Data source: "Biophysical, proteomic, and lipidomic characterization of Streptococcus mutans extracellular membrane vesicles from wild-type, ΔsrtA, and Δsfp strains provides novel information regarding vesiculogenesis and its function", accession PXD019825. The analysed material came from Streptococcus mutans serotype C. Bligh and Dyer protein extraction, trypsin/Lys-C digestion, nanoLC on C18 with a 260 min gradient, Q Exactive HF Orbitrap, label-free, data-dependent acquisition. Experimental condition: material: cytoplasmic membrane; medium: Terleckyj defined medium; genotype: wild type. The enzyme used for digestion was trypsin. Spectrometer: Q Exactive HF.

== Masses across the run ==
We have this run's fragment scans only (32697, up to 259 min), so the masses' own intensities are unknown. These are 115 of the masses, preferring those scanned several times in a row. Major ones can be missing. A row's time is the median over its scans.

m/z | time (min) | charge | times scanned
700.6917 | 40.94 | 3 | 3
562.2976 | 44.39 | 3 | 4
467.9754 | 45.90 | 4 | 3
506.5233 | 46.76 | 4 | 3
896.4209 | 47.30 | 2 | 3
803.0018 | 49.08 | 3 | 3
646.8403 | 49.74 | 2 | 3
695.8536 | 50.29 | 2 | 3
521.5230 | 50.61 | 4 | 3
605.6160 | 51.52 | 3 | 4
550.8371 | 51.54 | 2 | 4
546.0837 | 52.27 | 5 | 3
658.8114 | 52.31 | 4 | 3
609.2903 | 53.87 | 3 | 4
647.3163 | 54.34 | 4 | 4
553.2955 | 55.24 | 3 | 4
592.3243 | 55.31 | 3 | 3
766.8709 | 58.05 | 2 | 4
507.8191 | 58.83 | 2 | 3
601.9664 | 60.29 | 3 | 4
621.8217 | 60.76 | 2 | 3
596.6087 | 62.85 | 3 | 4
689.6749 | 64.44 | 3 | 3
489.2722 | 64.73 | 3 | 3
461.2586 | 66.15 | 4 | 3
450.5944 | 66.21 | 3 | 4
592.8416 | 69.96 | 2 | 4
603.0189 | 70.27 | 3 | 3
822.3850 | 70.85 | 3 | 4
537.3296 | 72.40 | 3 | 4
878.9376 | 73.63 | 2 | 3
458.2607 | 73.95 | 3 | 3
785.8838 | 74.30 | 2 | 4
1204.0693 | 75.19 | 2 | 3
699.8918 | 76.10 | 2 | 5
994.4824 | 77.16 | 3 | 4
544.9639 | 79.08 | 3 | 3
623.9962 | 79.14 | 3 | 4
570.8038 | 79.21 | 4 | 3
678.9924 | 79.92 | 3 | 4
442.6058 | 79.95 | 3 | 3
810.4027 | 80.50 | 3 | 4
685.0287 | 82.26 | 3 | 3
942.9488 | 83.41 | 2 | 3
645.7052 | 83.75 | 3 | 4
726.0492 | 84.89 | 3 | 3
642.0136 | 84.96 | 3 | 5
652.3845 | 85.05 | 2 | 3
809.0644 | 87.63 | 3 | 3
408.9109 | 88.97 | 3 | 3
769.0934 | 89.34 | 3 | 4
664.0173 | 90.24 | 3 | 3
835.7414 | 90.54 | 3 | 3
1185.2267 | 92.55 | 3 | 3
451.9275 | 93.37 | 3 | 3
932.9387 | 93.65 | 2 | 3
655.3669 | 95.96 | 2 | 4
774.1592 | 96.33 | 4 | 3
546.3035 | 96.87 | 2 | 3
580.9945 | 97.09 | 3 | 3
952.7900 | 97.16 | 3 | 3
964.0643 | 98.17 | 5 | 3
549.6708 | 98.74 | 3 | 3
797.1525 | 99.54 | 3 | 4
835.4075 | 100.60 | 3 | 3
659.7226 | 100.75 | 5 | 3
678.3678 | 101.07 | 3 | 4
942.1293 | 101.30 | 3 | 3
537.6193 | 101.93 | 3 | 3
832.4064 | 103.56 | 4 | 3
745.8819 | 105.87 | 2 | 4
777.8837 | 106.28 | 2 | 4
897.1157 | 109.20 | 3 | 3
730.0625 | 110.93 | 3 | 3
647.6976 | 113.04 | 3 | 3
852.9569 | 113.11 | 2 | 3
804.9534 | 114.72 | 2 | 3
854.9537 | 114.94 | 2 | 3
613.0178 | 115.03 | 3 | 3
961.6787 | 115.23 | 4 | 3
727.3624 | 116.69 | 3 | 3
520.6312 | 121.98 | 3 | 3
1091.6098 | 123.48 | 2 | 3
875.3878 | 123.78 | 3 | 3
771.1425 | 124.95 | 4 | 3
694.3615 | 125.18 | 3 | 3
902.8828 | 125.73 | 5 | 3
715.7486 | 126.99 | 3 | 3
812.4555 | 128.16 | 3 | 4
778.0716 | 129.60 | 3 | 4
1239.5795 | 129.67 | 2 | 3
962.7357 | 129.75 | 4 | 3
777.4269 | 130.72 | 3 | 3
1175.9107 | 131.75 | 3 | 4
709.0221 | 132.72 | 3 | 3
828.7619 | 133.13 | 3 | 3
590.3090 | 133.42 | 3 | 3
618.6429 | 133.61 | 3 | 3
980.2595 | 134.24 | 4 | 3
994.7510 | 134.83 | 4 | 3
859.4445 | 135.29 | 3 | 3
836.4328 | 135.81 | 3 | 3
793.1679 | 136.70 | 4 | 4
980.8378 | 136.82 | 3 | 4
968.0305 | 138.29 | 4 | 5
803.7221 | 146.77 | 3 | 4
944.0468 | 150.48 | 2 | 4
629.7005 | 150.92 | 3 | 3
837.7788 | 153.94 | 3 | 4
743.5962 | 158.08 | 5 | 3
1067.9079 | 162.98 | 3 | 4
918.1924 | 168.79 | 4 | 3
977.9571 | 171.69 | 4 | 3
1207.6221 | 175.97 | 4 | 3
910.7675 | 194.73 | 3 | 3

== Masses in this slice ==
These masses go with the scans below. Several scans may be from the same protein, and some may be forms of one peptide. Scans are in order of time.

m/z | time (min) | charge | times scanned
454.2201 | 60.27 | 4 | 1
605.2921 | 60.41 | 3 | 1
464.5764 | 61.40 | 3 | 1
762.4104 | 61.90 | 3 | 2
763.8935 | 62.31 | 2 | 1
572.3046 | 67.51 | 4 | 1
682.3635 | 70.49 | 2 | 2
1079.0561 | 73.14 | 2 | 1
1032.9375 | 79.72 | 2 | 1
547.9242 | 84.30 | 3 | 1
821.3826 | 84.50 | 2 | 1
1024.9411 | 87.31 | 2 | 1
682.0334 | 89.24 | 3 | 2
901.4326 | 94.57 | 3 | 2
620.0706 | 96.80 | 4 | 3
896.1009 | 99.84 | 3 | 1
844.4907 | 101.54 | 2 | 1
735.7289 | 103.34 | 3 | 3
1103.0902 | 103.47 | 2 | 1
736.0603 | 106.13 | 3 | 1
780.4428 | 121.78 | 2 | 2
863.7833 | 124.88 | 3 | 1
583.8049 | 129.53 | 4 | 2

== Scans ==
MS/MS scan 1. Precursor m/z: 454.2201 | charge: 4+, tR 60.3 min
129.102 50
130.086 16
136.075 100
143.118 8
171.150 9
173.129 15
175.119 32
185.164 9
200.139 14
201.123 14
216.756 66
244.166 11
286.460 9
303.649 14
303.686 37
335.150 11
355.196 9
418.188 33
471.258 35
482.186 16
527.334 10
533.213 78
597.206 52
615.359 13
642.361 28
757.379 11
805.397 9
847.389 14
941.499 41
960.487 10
Peak identities: 175.119 y1, 335.150 y2, 482.186 y3, 597.206 y4, 527.334 b4, 642.361 b5, 941.499 b8, 471.258 b8++, 418.188 y3-CH4SO, 533.213 y4-CH4SO, 136.075 imm(Y)
Matches: {"RKEIDLADYLDM[+15.9949]C[+57.0215]R": 0.99}
From: Isoleucine--tRNA ligase (ileS, Q8DVD3)

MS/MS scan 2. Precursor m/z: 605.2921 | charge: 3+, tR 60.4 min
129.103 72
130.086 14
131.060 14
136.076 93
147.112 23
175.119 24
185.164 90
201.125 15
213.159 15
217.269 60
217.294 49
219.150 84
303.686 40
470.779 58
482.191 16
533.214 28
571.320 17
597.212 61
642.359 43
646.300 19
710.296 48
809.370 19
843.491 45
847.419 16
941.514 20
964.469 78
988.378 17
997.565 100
The same neutral mass as scan 1, in a different charge state and at about the same time. The peaks in common include that scan's b5, b8, y1, y3 and y4.
Peak identities: 175.119 y1, 482.191 y3, 597.212 y4, 710.296 y5, 988.378 y7, 642.359 b5, 941.514 b8, 533.214 y4-CH4SO, 646.300 y5-CH4SO, 136.076 imm(Y)
Matches: {"RKEIDLADYLDM[+15.9949]C[+57.0215]R": 0.99}
From: Isoleucine--tRNA ligase (ileS, Q8DVD3)

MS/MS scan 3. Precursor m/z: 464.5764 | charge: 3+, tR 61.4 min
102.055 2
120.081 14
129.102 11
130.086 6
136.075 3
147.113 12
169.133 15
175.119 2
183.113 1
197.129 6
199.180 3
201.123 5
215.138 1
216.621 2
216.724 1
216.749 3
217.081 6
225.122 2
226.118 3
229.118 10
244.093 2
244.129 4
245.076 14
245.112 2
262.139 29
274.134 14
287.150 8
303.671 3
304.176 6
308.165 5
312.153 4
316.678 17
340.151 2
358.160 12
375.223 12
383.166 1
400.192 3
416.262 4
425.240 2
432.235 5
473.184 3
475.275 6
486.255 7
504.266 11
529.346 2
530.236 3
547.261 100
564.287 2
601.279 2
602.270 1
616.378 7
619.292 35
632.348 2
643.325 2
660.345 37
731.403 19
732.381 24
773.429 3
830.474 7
Peak identities: 147.113 y1, 262.139 y2, 375.223 y3, 504.266 y4, 619.292 y5, 732.381 y6, 304.176 b2, 432.235 b3, 216.621 b3++, 547.261 b4, 274.134 b4++, 660.345 b5, 773.429 b6, 129.102 y1-H2O, 130.086 y1-NH3, 244.129 y2-H2O, 245.112 y2-NH3, 486.255 y4-H2O, 601.279 y5-H2O, 602.270 y5-NH3, 287.150 b2-NH3, 530.236 b4-NH3, 643.325 b5-NH3, 632.348 a5, 201.123 int(DI-CO), 217.081 int(DE-CO), 229.118 int(DI), 244.093 int(QD), 245.076 int(DE), 340.151 int(LDE-H2O), 358.160 int(LDE), 400.192 int(RQD), 473.184 int(DEID), 102.055 imm(E), 120.081 imm(F)
Matches: {"FRQDILDEIDK": 0.99}
From: Isoleucine--tRNA ligase (ileS, Q8DVD3)

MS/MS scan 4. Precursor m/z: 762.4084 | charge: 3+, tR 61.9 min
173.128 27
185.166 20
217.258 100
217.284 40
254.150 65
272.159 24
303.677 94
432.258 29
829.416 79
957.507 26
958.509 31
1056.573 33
Peak identities: 432.258 y3, 829.416 y7, 957.507 y8, 1056.573 y9, 272.159 b3, 254.150 b3-H2O
Matches: {"GLTVGPDIDYVVVKPANDERK": 0.90}
From: Isoleucine--tRNA ligase (ileS, Q8DVD3)

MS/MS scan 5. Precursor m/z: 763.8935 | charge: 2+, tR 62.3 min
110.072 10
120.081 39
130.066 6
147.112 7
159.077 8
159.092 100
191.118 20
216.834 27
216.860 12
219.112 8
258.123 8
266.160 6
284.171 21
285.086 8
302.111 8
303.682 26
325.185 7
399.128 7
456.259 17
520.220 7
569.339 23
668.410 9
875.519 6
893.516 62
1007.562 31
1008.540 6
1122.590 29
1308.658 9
Peak identities: 147.112 y1, 284.171 y2, 456.259 y4, 569.339 y5, 668.410 y6, 893.516 y8, 1007.562 y9, 1122.590 y10, 1308.658 y11, 219.112 b2, 520.220 b4, 266.160 y2-H2O, 875.519 y8-H2O, 191.118 a2, 258.123 int(AW), 302.111 int(WD), 325.185 int(PQV), 110.072 imm(H), 120.081 imm(F), 159.092 imm(W)
Matches: {"FAWDNPQVLATHK": 0.99}
From: Isoleucine--tRNA ligase (ileS, Q8DVD3)

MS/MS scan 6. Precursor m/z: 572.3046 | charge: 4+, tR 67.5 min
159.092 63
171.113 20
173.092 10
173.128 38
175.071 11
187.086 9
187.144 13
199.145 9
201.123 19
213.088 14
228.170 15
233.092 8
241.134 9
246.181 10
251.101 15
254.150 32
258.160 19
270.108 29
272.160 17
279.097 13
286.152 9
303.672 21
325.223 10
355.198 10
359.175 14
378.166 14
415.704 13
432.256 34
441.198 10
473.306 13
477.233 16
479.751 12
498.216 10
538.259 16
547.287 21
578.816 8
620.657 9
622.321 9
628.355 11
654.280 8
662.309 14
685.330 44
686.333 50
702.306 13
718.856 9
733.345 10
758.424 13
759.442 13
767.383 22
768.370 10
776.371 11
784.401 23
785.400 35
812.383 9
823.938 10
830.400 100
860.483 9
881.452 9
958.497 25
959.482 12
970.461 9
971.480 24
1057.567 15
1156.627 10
Relative to scan 4, the neutral mass is about 0.99 Da heavier. The peaks in common include scan 4's b3 and y3. Moved by the same mass: scan 4's y7 to 830.400, y8 to 958.497, y9 to 1057.567.
Peak identities: 432.256 y3, 547.287 y4, 662.309 y5, 733.345 y6, 830.400 y7, 415.704 y7++, 958.497 y8, 479.751 y8++, 1057.567 y9, 1156.627 y10, 578.816 y10++, 628.355 y11++, 823.938 y14++, 881.452 y15++, 171.113 b2, 272.160 b3, 812.383 y7-H2O, 254.150 b3-H2O, 622.321 b7-H2O, 270.108 int(GPD), 325.223 int(VKP), 355.198 int(TVGP), 378.166 int(DYV), 441.198 int(PDID), 477.233 int(DYVV)
Matches: {"GLTVGPDIDYVVVKPAN[+0.9840]DERK": 0.99}
From: Isoleucine--tRNA ligase (ileS, Q8DVD3)

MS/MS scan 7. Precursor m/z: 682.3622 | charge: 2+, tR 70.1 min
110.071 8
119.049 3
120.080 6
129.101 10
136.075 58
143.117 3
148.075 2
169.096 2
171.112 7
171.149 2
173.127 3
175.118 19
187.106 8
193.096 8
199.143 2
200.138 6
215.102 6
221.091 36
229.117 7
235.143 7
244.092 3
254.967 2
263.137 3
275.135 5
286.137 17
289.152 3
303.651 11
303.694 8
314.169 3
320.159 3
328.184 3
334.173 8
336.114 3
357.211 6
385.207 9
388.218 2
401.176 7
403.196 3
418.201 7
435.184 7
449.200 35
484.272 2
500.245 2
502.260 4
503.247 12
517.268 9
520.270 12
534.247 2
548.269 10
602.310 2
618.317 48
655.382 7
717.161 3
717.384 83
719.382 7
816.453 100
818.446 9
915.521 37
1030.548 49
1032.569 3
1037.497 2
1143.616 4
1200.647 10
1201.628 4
Peak identities: 175.118 y1, 418.201 y3, 517.268 y4, 618.317 y5, 717.384 y6, 816.453 y7, 915.521 y8, 1030.548 y9, 1200.647 y11, 221.091 b2, 334.173 b3, 449.200 b4, 548.269 b5, 401.176 y3-NH3, 500.245 y4-NH3, 193.096 a2, 520.270 a5, 143.117 int(GL-CO), 171.112 int(GL), 171.149 int(VV-CO), 187.106 int(DV-CO), 199.143 int(VV), 215.102 int(DV), 229.117 int(LD), 244.092 int(NE), 286.137 int(GLD), 314.169 int(DVV), 328.184 int(LDV), 385.207 int(GLDV), 136.075 imm(Y)
Matches: {"YGLDVVVTVNER": 0.99}
From: Isoleucine--tRNA ligase (ileS, Q8DVD3)

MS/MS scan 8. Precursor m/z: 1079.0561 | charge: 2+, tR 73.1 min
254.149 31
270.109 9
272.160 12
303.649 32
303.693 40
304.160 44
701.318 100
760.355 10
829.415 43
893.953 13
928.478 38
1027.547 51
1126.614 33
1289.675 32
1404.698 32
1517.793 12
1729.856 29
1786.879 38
Against scan 4, the neutral mass is about 128.11 Da lighter. Shared peaks include scan 4's b3. Shifted by that mass: that scan's y3 to 304.160 (y2 here), y7 to 701.318 (y6 here), y8 to 829.415 (y7 here), y9 to 928.478 (y8 here).
Peak identities: 304.160 y2, 701.318 y6, 829.415 y7, 928.478 y8, 1027.547 y9, 1126.614 y10, 1289.675 y11, 1404.698 y12, 1517.793 y13, 1729.856 y15, 1786.879 y16, 893.953 y16++, 272.160 b3, 254.149 b3-H2O, 270.109 int(GPD)
Matches: {"GLTVGPDIDYVVVKPANDER": 0.90}
From: Isoleucine--tRNA ligase (ileS, Q8DVD3)

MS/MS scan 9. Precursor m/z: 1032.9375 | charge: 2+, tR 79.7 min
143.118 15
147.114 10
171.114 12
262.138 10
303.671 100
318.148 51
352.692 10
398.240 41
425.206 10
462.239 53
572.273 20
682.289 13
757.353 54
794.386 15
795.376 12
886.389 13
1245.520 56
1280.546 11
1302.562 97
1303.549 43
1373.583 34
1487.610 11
Peak identities: 147.114 y1, 262.138 y2, 425.206 y3, 572.273 y4, 757.353 y6, 886.389 y7, 1245.520 y10, 1302.562 y11, 1373.583 y12, 171.114 b2, 318.148 b3, 143.118 a2
Matches: {"GIM[+15.9949]MENAGPDFEGQFYDK": 0.95}
From: Isoleucine--tRNA ligase (ileS, Q8DVD3)

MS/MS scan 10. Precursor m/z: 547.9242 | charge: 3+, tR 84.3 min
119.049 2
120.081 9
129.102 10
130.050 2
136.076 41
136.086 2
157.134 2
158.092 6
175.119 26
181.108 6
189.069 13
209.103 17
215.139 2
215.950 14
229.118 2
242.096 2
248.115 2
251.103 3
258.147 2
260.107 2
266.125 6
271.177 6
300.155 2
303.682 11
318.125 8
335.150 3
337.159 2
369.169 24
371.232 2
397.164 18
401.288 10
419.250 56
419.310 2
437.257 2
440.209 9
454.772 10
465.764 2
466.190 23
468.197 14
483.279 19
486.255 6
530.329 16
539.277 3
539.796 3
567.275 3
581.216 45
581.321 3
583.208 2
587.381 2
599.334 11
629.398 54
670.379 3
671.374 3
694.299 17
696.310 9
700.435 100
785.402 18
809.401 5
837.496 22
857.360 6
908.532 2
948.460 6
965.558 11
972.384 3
Peak identities: 175.119 y1, 335.150 y2, 466.190 y3, 581.216 y4, 694.299 y5, 857.360 y6, 972.384 y7, 258.147 b2, 371.232 b3, 486.255 b4, 599.334 b5, 670.379 b6, 785.402 b7, 948.460 b8, 158.092 y1-NH3, 318.125 y2-NH3, 581.321 b5-H2O, 300.155 int(DLA), 136.076 imm(Y)
Matches: {"KEIDLADYLDMC[+57.0215]R": 0.99}
From: Isoleucine--tRNA ligase (ileS, Q8DVD3)

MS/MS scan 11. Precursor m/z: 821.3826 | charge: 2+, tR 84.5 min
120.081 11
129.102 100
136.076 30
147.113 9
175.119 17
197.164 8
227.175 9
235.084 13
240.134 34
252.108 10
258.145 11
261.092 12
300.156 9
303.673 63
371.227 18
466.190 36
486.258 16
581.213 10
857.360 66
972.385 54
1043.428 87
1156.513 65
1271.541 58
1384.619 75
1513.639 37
Same neutral mass as scan 10, in a different charge state and at about the same time. Shared peaks include scan 10's b2, b3, b4, y1, y3, y4, y6 and y7.
Peak identities: 175.119 y1, 466.190 y3, 581.213 y4, 857.360 y6, 972.385 y7, 1043.428 y8, 1156.513 y9, 1271.541 y10, 1384.619 y11, 1513.639 y12, 258.145 b2, 371.227 b3, 486.258 b4, 240.134 b2-H2O, 300.156 int(DLA), 136.076 imm(Y)
Matches: {"KEIDLADYLDMC[+57.0215]R": 0.99}
From: Isoleucine--tRNA ligase (ileS, Q8DVD3)

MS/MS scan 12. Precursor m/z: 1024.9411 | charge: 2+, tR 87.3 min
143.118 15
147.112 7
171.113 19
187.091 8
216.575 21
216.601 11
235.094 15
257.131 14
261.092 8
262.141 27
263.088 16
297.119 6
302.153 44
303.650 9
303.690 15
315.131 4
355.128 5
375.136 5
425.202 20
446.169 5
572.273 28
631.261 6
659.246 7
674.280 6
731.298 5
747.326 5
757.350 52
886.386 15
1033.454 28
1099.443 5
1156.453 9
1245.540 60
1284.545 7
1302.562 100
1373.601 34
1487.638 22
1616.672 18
Compared with scan 9, this peptide measures about 15.99 Da lighter. Shared peaks include that scan's y2, y3, y4, y6, y7, y10, y11 and y12. Shifted by that mass: that scan's b3 to 302.153.
Peak identities: 147.112 y1, 262.141 y2, 425.202 y3, 572.273 y4, 757.350 y6, 886.386 y7, 1033.454 y8, 1245.540 y10, 1302.562 y11, 1373.601 y12, 1487.638 y13, 1616.672 y14, 171.113 b2, 302.153 b3, 747.326 b7, 1284.545 y11-H2O, 659.246 b6-NH3, 143.118 a2, 235.094 int(MM-CO), 261.092 int(ME), 263.088 int(MM), 297.119 int(ENA-H2O), 315.131 int(ENA), 446.169 int(MENA), 674.280 int(PDFEGQ)
Matches: {"GIMMENAGPDFEGQFYDK": 0.99}
From: Isoleucine--tRNA ligase (ileS, Q8DVD3)

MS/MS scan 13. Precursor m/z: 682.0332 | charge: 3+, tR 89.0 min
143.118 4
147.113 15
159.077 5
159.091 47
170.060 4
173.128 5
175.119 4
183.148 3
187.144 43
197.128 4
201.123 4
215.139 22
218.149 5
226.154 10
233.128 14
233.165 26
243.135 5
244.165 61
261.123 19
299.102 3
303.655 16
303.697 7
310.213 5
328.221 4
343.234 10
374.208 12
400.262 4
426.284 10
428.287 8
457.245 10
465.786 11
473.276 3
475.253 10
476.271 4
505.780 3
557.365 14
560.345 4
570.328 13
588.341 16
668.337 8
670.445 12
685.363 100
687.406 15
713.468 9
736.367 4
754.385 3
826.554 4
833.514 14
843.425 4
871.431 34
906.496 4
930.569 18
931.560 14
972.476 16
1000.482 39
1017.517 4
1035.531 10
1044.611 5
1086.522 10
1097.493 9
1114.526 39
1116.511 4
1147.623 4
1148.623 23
Peak identities: 147.113 y1, 244.165 y2, 343.234 y3, 557.365 y5, 670.445 y6, 833.514 y7, 930.569 y8, 465.786 y8++, 1044.611 y9, 426.284 b4, 570.328 b6, 685.363 b7, 871.431 b8, 1000.482 b9, 1114.526 b10, 226.154 y2-H2O, 668.337 b7-NH3, 1097.493 b10-NH3, 187.144 int(IT-CO), 197.128 int(VP), 215.139 int(IT), 233.128 int(PY-CO), 261.123 int(PY), 310.213 int(LVP), 328.221 int(ITL), 374.208 int(PYI), 475.253 int(PYIT), 588.341 int(PYITL), 687.406 int(PYITLV), 159.091 imm(W)
Matches: {"RLGVSGDWENPYITLVPK": 0.99}
From: Isoleucine--tRNA ligase (ileS, Q8DVD3)

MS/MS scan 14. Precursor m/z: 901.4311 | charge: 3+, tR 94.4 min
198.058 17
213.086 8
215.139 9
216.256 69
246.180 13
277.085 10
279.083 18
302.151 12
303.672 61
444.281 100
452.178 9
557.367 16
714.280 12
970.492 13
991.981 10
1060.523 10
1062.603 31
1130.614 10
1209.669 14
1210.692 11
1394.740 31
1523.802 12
Against scan 9, the neutral mass is about 637.41 Da heavier. Shifted by that mass: scan 9's y3 to 1062.603 (y9 here), y4 to 1209.669 (y10 here), y6 to 1394.740 (y12 here), y7 to 1523.802 (y13 here).
Peak identities: 246.180 y2, 444.281 y4, 557.367 y5, 1062.603 y9, 1209.669 y10, 1394.740 y12, 1523.802 y13, 970.492 y17++, 302.151 b3, 213.086 int(PD), 277.085 int(M[+15.9949]E), 279.083 int(MM[+15.9949])
Matches: {"GIMM[+15.9949]ENAGPDFEGQFYDKVLPTVK": 0.75, "GIM[+15.9949]MENAGPDFEGQFYDKVLPTVK": 0.10}
From: Isoleucine--tRNA ligase (ileS, Q8DVD3)

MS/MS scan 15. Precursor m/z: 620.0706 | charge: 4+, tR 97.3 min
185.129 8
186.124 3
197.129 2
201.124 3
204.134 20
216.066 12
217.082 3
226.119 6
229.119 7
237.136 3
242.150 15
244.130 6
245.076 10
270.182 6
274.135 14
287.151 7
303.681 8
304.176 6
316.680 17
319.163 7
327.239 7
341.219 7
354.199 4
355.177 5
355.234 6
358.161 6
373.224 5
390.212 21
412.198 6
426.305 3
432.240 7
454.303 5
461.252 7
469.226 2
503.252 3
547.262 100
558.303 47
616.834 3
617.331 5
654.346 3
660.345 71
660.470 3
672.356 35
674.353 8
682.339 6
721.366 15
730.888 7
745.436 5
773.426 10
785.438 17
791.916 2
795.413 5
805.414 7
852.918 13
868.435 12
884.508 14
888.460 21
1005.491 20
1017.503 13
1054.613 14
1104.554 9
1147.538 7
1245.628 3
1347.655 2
Against scan 3, this peptide measures about 1085.55 Da heavier. Shared peaks include scan 3's b2, b3, b4, b4++, b5 and b6.
Peak identities: 204.134 y2, 390.212 y3, 461.252 y4, 558.303 y5, 721.366 y6, 868.435 y7, 1005.491 y8, 503.252 y8++, 1104.554 y9, 616.834 y10++, 674.353 y11++, 730.888 y12++, 795.413 y13++, 852.918 y14++, 304.176 b2, 432.240 b3, 547.262 b4, 274.135 b4++, 660.345 b5, 773.426 b6, 888.460 b7, 1017.503 b8, 1245.628 b10, 805.414 b13++, 186.124 y2-H2O, 287.151 b2-NH3, 745.436 a6, 201.124 int(DI-CO), 217.082 int(DE-CO), 229.119 int(DI), 237.136 int(VH), 244.130 int(DK), 245.076 int(DE), 355.177 int(PAW), 358.161 int(LDE), 412.198 int(PAWG)
Matches: {"FRQDILDEIDKVHFYPAWGK": 0.99}
From: Isoleucine--tRNA ligase (ileS, Q8DVD3)

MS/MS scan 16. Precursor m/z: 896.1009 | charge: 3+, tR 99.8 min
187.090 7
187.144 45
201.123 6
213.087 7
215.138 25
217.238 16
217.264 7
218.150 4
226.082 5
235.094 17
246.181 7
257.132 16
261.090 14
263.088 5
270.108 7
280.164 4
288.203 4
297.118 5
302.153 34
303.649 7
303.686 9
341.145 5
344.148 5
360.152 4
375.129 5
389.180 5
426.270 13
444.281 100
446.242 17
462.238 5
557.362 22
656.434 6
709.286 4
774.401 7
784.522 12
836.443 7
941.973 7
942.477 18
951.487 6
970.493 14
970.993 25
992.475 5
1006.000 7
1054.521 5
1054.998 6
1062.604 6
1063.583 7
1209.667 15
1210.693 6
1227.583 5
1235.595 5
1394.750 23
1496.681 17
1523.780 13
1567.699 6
Compared with scan 12, this peptide measures about 637.41 Da heavier. Shared peaks include scan 12's b3. Shifted by that mass: that scan's y1 to 784.522 (y7 here), y3 to 1062.604 (y9 here), y4 to 1209.667 (y10 here), y6 to 1394.750 (y12 here), y7 to 1523.780 (y13 here).
Peak identities: 246.181 y2, 444.281 y4, 557.362 y5, 656.434 y6, 784.522 y7, 1062.604 y9, 1209.667 y10, 1394.750 y12, 1523.780 y13, 941.973 y16++, 970.493 y17++, 1006.000 y18++, 302.153 b3, 426.270 y4-H2O, 1054.521 y19-NH3++, 201.123 int(TV), 213.087 int(PD), 235.094 int(MM-CO), 261.090 int(ME), 263.088 int(MM), 270.108 int(GPD), 341.145 int(AGPD), 360.152 int(PDF), 375.129 int(MEN), 970.993 y17++ M+1
Matches: {"GIMMENAGPDFEGQFYDKVLPTVK": 0.99}
From: Isoleucine--tRNA ligase (ileS, Q8DVD3)

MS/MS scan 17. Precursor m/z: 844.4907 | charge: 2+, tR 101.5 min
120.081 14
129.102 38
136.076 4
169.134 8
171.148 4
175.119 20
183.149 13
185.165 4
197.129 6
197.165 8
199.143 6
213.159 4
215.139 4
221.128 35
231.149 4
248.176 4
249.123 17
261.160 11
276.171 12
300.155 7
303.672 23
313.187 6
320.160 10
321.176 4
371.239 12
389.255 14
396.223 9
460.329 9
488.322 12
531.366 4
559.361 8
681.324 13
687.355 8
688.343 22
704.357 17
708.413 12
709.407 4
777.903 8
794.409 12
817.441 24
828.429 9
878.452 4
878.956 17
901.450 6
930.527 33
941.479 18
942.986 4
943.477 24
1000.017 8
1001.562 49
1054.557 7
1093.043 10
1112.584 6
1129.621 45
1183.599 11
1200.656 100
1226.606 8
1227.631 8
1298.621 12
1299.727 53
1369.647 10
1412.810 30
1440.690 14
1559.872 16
Peak identities: 175.119 y1, 704.357 y6, 817.441 y7, 930.527 y8, 1001.562 y9, 1129.621 y10, 1200.656 y11, 1299.727 y12, 1412.810 y13, 1559.872 y14, 276.171 b2, 389.255 b3, 488.322 b4, 559.361 b5, 1112.584 y10-NH3, 248.176 a2, 460.329 a4, 531.366 a5, 185.165 int(LV-CO), 213.159 int(LV), 261.160 int(FL), 313.187 int(QAL), 120.081 imm(F)
Matches: {"KFLVAQALLSELAER": 0.99}
From: Isoleucine--tRNA ligase (ileS, Q8DVD3)
Further peaks fit a co-eluting peptide: TFAADELFIC[+57.0215]SLSSK (2+), giving 249.123 b2, 320.160 b3, 321.176 y3, 681.324 y6, 794.409 y7, 941.479 y8, 1054.557 y9, 1183.599 y10, 1298.621 y11

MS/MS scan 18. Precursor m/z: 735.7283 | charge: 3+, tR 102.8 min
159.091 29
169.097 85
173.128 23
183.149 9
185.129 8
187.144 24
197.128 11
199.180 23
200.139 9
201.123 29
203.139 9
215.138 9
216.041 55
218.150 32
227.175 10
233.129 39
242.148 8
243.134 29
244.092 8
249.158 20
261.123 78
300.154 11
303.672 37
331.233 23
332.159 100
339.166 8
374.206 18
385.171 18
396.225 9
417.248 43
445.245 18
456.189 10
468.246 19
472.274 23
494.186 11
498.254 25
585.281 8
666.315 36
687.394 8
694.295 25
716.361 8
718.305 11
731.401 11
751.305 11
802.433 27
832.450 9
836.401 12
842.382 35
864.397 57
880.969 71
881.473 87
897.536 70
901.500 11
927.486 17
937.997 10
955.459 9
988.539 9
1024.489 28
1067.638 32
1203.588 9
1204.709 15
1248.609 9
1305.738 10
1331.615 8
Peak identities: 218.150 y2, 331.233 y3, 687.394 y6, 897.536 y8, 1067.638 y10, 1204.709 y11, 1305.738 y12, 832.450 y15++, 880.969 y16++, 169.097 b2, 332.159 b3, 445.245 b4, 200.139 y2-H2O, 201.123 y2-NH3, 417.248 a4, 374.206 int(PYI), 456.189 int(PGWD), 468.246 int(PIEQ), 694.295 int(PGWDTH), 159.091 imm(W), 881.473 y16++ M+1
Matches: {"APYIPGWDTHGLPIEQVLAK": 0.99}
From: Isoleucine--tRNA ligase (ileS, Q8DVD3)

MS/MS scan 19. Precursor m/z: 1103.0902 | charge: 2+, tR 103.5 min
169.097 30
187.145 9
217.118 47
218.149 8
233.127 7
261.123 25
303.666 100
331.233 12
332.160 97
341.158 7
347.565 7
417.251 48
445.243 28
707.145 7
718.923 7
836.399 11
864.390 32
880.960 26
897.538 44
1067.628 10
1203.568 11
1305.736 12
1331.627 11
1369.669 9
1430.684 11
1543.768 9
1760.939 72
The same neutral mass as scan 18, in a different charge state. Shared peaks include that scan's b3, b4, y2, y3, y8, y10, y12 and y16++.
Peak identities: 218.149 y2, 331.233 y3, 897.538 y8, 1067.628 y10, 1305.736 y12, 1760.939 y16, 880.960 y16++, 169.097 b2, 332.160 b3, 445.243 b4, 417.251 a4, 233.127 int(PY-CO), 261.123 int(PY), 341.158 int(PGW)
Matches: {"APYIPGWDTHGLPIEQVLAK": 0.90}
From: Isoleucine--tRNA ligase (ileS, Q8DVD3)

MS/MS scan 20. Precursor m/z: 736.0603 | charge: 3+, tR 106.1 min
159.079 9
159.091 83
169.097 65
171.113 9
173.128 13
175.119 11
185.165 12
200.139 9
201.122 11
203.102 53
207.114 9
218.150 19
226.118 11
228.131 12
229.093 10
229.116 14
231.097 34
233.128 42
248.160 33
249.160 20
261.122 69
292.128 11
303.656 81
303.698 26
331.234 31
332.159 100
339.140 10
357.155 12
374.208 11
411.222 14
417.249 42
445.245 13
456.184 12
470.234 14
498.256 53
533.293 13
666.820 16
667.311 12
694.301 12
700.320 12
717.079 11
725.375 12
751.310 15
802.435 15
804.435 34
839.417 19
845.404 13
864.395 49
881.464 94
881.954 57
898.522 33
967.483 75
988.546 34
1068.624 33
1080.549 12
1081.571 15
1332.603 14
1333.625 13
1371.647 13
Compared with scan 19, this peptide measures about 0.99 Da heavier. Shared peaks include scan 19's b2, b3, b4, y2 and y3. Shifted by that mass, divided by the ion's charge: that scan's y8 to 898.522, y10 to 1068.624, y16++ to 881.464.
Peak identities: 218.150 y2, 331.234 y3, 898.522 y8, 1068.624 y10, 804.435 y14++, 881.464 y16++, 169.097 b2, 332.159 b3, 445.245 b4, 200.139 y2-H2O, 201.122 y2-NH3, 417.249 a4, 374.208 int(PYI), 456.184 int(PGWD), 159.091 imm(W)
Matches: {"APYIPGWDTHGLPIEQ[+0.9840]VLAK": 0.85}
From: Isoleucine--tRNA ligase (ileS, Q8DVD3)

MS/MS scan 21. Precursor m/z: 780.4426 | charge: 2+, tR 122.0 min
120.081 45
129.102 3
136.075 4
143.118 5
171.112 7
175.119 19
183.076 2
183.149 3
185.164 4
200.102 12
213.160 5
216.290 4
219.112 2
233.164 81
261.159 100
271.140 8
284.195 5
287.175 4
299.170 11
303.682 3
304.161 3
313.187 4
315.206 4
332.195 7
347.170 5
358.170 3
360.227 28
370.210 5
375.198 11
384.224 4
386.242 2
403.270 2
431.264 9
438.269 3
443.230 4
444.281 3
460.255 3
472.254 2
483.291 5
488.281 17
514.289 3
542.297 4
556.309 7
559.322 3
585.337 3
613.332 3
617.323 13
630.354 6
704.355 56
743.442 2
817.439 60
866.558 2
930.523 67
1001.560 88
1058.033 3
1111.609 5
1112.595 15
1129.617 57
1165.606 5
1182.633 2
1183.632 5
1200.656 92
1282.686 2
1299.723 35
Compared with scan 17, the neutral mass is about 128.10 Da lighter. Shared peaks include that scan's y1, y6, y7, y8, y9, y10, y11 and y12. Moved by the same mass: scan 17's b3 to 261.159 (b2 here), b4 to 360.227 (b3 here), b5 to 431.264 (b4 here).
Peak identities: 175.119 y1, 304.161 y2, 375.198 y3, 488.281 y4, 617.323 y5, 704.355 y6, 817.439 y7, 930.523 y8, 1001.560 y9, 1129.617 y10, 1200.656 y11, 1299.723 y12, 261.159 b2, 360.227 b3, 431.264 b4, 559.322 b5, 630.354 b6, 743.442 b7, 358.170 y3-NH3, 1111.609 y10-H2O, 1112.595 y10-NH3, 556.309 y10-H2O++, 1183.632 y11-NH3, 1282.686 y12-NH3, 542.297 b5-NH3, 613.332 b6-NH3, 233.164 a2, 403.270 a4, 143.118 int(VA-CO), 171.112 int(VA), 185.164 int(LV-CO), 200.102 int(AQ), 213.160 int(LV), 271.140 int(AQA), 284.195 int(LVA), 299.170 int(VAQ), 313.187 int(QAL), 370.210 int(VAQA), 384.224 int(AQAL), 120.081 imm(F)
Matches: {"FLVAQALLSELAER": 0.99}
From: Isoleucine--tRNA ligase (ileS, Q8DVD3)

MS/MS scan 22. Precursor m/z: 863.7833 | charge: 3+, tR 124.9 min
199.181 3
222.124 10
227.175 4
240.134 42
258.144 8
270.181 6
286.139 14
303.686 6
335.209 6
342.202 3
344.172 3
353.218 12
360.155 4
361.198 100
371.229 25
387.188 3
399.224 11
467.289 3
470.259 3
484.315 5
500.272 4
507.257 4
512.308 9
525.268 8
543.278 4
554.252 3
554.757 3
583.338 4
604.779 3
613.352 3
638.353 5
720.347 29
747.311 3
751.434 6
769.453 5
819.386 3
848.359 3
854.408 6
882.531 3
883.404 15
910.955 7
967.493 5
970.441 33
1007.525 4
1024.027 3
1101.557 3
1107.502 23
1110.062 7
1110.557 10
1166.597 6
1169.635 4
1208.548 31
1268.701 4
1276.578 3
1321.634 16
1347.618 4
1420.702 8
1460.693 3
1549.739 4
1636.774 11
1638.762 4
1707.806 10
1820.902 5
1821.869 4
Peak identities: 361.198 y2, 720.347 y5, 883.404 y6, 970.441 y7, 1107.502 y8, 554.252 y8++, 1208.548 y9, 604.779 y9++, 1321.634 y10, 1420.702 y11, 1549.739 y12, 1636.774 y13, 1707.806 y14, 854.408 y14++, 1820.902 y15, 910.955 y15++, 967.493 y16++, 1024.027 y17++, 1110.062 y19++, 1166.597 y20++, 258.144 b2, 371.229 b3, 543.278 b5, 769.453 b7, 882.531 b8, 1169.635 b11, 1268.701 b12, 344.172 y2-NH3, 1101.557 y19-NH3++, 240.134 b2-H2O, 353.218 b3-H2O, 525.268 b5-H2O, 638.353 b6-H2O, 751.434 b7-H2O, 199.181 int(LL-CO), 227.175 int(LL), 286.139 int(LGD), 342.202 int(DLL), 360.155 int(PFD), 387.188 int(ASEV), 399.224 int(LGDL), 554.757 y8++ M+1, 1110.557 y19++ M+1
Matches: {"EKLGDLLLASEVITHSYPFDWR": 0.99}
From: Isoleucine--tRNA ligase (ileS, Q8DVD3)

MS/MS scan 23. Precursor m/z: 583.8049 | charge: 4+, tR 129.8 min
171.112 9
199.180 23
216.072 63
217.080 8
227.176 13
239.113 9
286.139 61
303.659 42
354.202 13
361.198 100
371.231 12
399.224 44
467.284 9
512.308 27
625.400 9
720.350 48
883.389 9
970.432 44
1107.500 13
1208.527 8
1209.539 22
Relative to scan 22, the neutral mass is about 257.14 Da lighter. Recurring here: that scan's y2, y5, y7, y8 and y9. Shifted by that mass: that scan's b5 to 286.139 (b3 here), b7 to 512.308 (b5 here), b8 to 625.400 (b6 here).
Peak identities: 361.198 y2, 720.350 y5, 970.432 y7, 1107.500 y8, 1208.527 y9, 171.112 b2, 286.139 b3, 399.224 b4, 512.308 b5, 625.400 b6, 371.231 a4, 199.180 int(LL-CO), 217.080 int(SE), 227.176 int(LL), 239.113 int(TH)
Matches: {"LGDLLLASEVITHSYPFDWR": 0.99}
From: Isoleucine--tRNA ligase (ileS, Q8DVD3)

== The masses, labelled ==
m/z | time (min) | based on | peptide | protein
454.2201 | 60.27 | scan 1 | RKEIDLADYLDM[+15.9949]C[+57.0215]R | ileS
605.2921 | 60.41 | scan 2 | RKEIDLADYLDM[+15.9949]C[+57.0215]R | ileS
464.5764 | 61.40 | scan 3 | FRQDILDEIDK | ileS
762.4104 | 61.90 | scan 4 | GLTVGPDIDYVVVKPANDERK | ileS
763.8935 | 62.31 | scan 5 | FAWDNPQVLATHK | ileS
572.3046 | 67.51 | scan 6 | GLTVGPDIDYVVVKPAN[+0.9840]DERK | ileS
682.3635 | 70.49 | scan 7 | YGLDVVVTVNER | ileS
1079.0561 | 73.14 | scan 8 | GLTVGPDIDYVVVKPANDER | ileS
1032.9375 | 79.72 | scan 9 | GIM[+15.9949]MENAGPDFEGQFYDK | ileS
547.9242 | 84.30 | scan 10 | KEIDLADYLDMC[+57.0215]R | ileS
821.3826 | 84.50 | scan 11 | KEIDLADYLDMC[+57.0215]R | ileS
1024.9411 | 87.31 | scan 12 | GIMMENAGPDFEGQFYDK | ileS
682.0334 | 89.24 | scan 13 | RLGVSGDWENPYITLVPK | ileS
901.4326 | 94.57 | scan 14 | GIMM[+15.9949]ENAGPDFEGQFYDKVLPTVK (site uncertain) | ileS
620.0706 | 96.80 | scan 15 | FRQDILDEIDKVHFYPAWGK | ileS
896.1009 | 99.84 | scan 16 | GIMMENAGPDFEGQFYDKVLPTVK | ileS
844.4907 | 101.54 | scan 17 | KFLVAQALLSELAER | ileS
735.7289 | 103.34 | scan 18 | APYIPGWDTHGLPIEQVLAK | ileS
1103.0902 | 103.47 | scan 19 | APYIPGWDTHGLPIEQVLAK | ileS
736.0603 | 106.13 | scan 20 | APYIPGWDTHGLPIEQ[+0.9840]VLAK | ileS
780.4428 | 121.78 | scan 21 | FLVAQALLSELAER | ileS
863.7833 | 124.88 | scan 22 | EKLGDLLLASEVITHSYPFDWR | ileS
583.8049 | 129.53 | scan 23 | LGDLLLASEVITHSYPFDWR | ileS

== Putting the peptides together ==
- Scans 1, 2, 3, 4, 5, 6, 7, 8, 9, 10, 11, 12, 13, 14, 15, 16, 17, 18, 19, 20, 21, 22 and 23: 16 peptides of Isoleucine--tRNA ligase (ileS, Q8DVD3). These scans cover residues 88-107, 112-125, 141-158, 242-289, 342-399 and 419-438 of its 930 residues.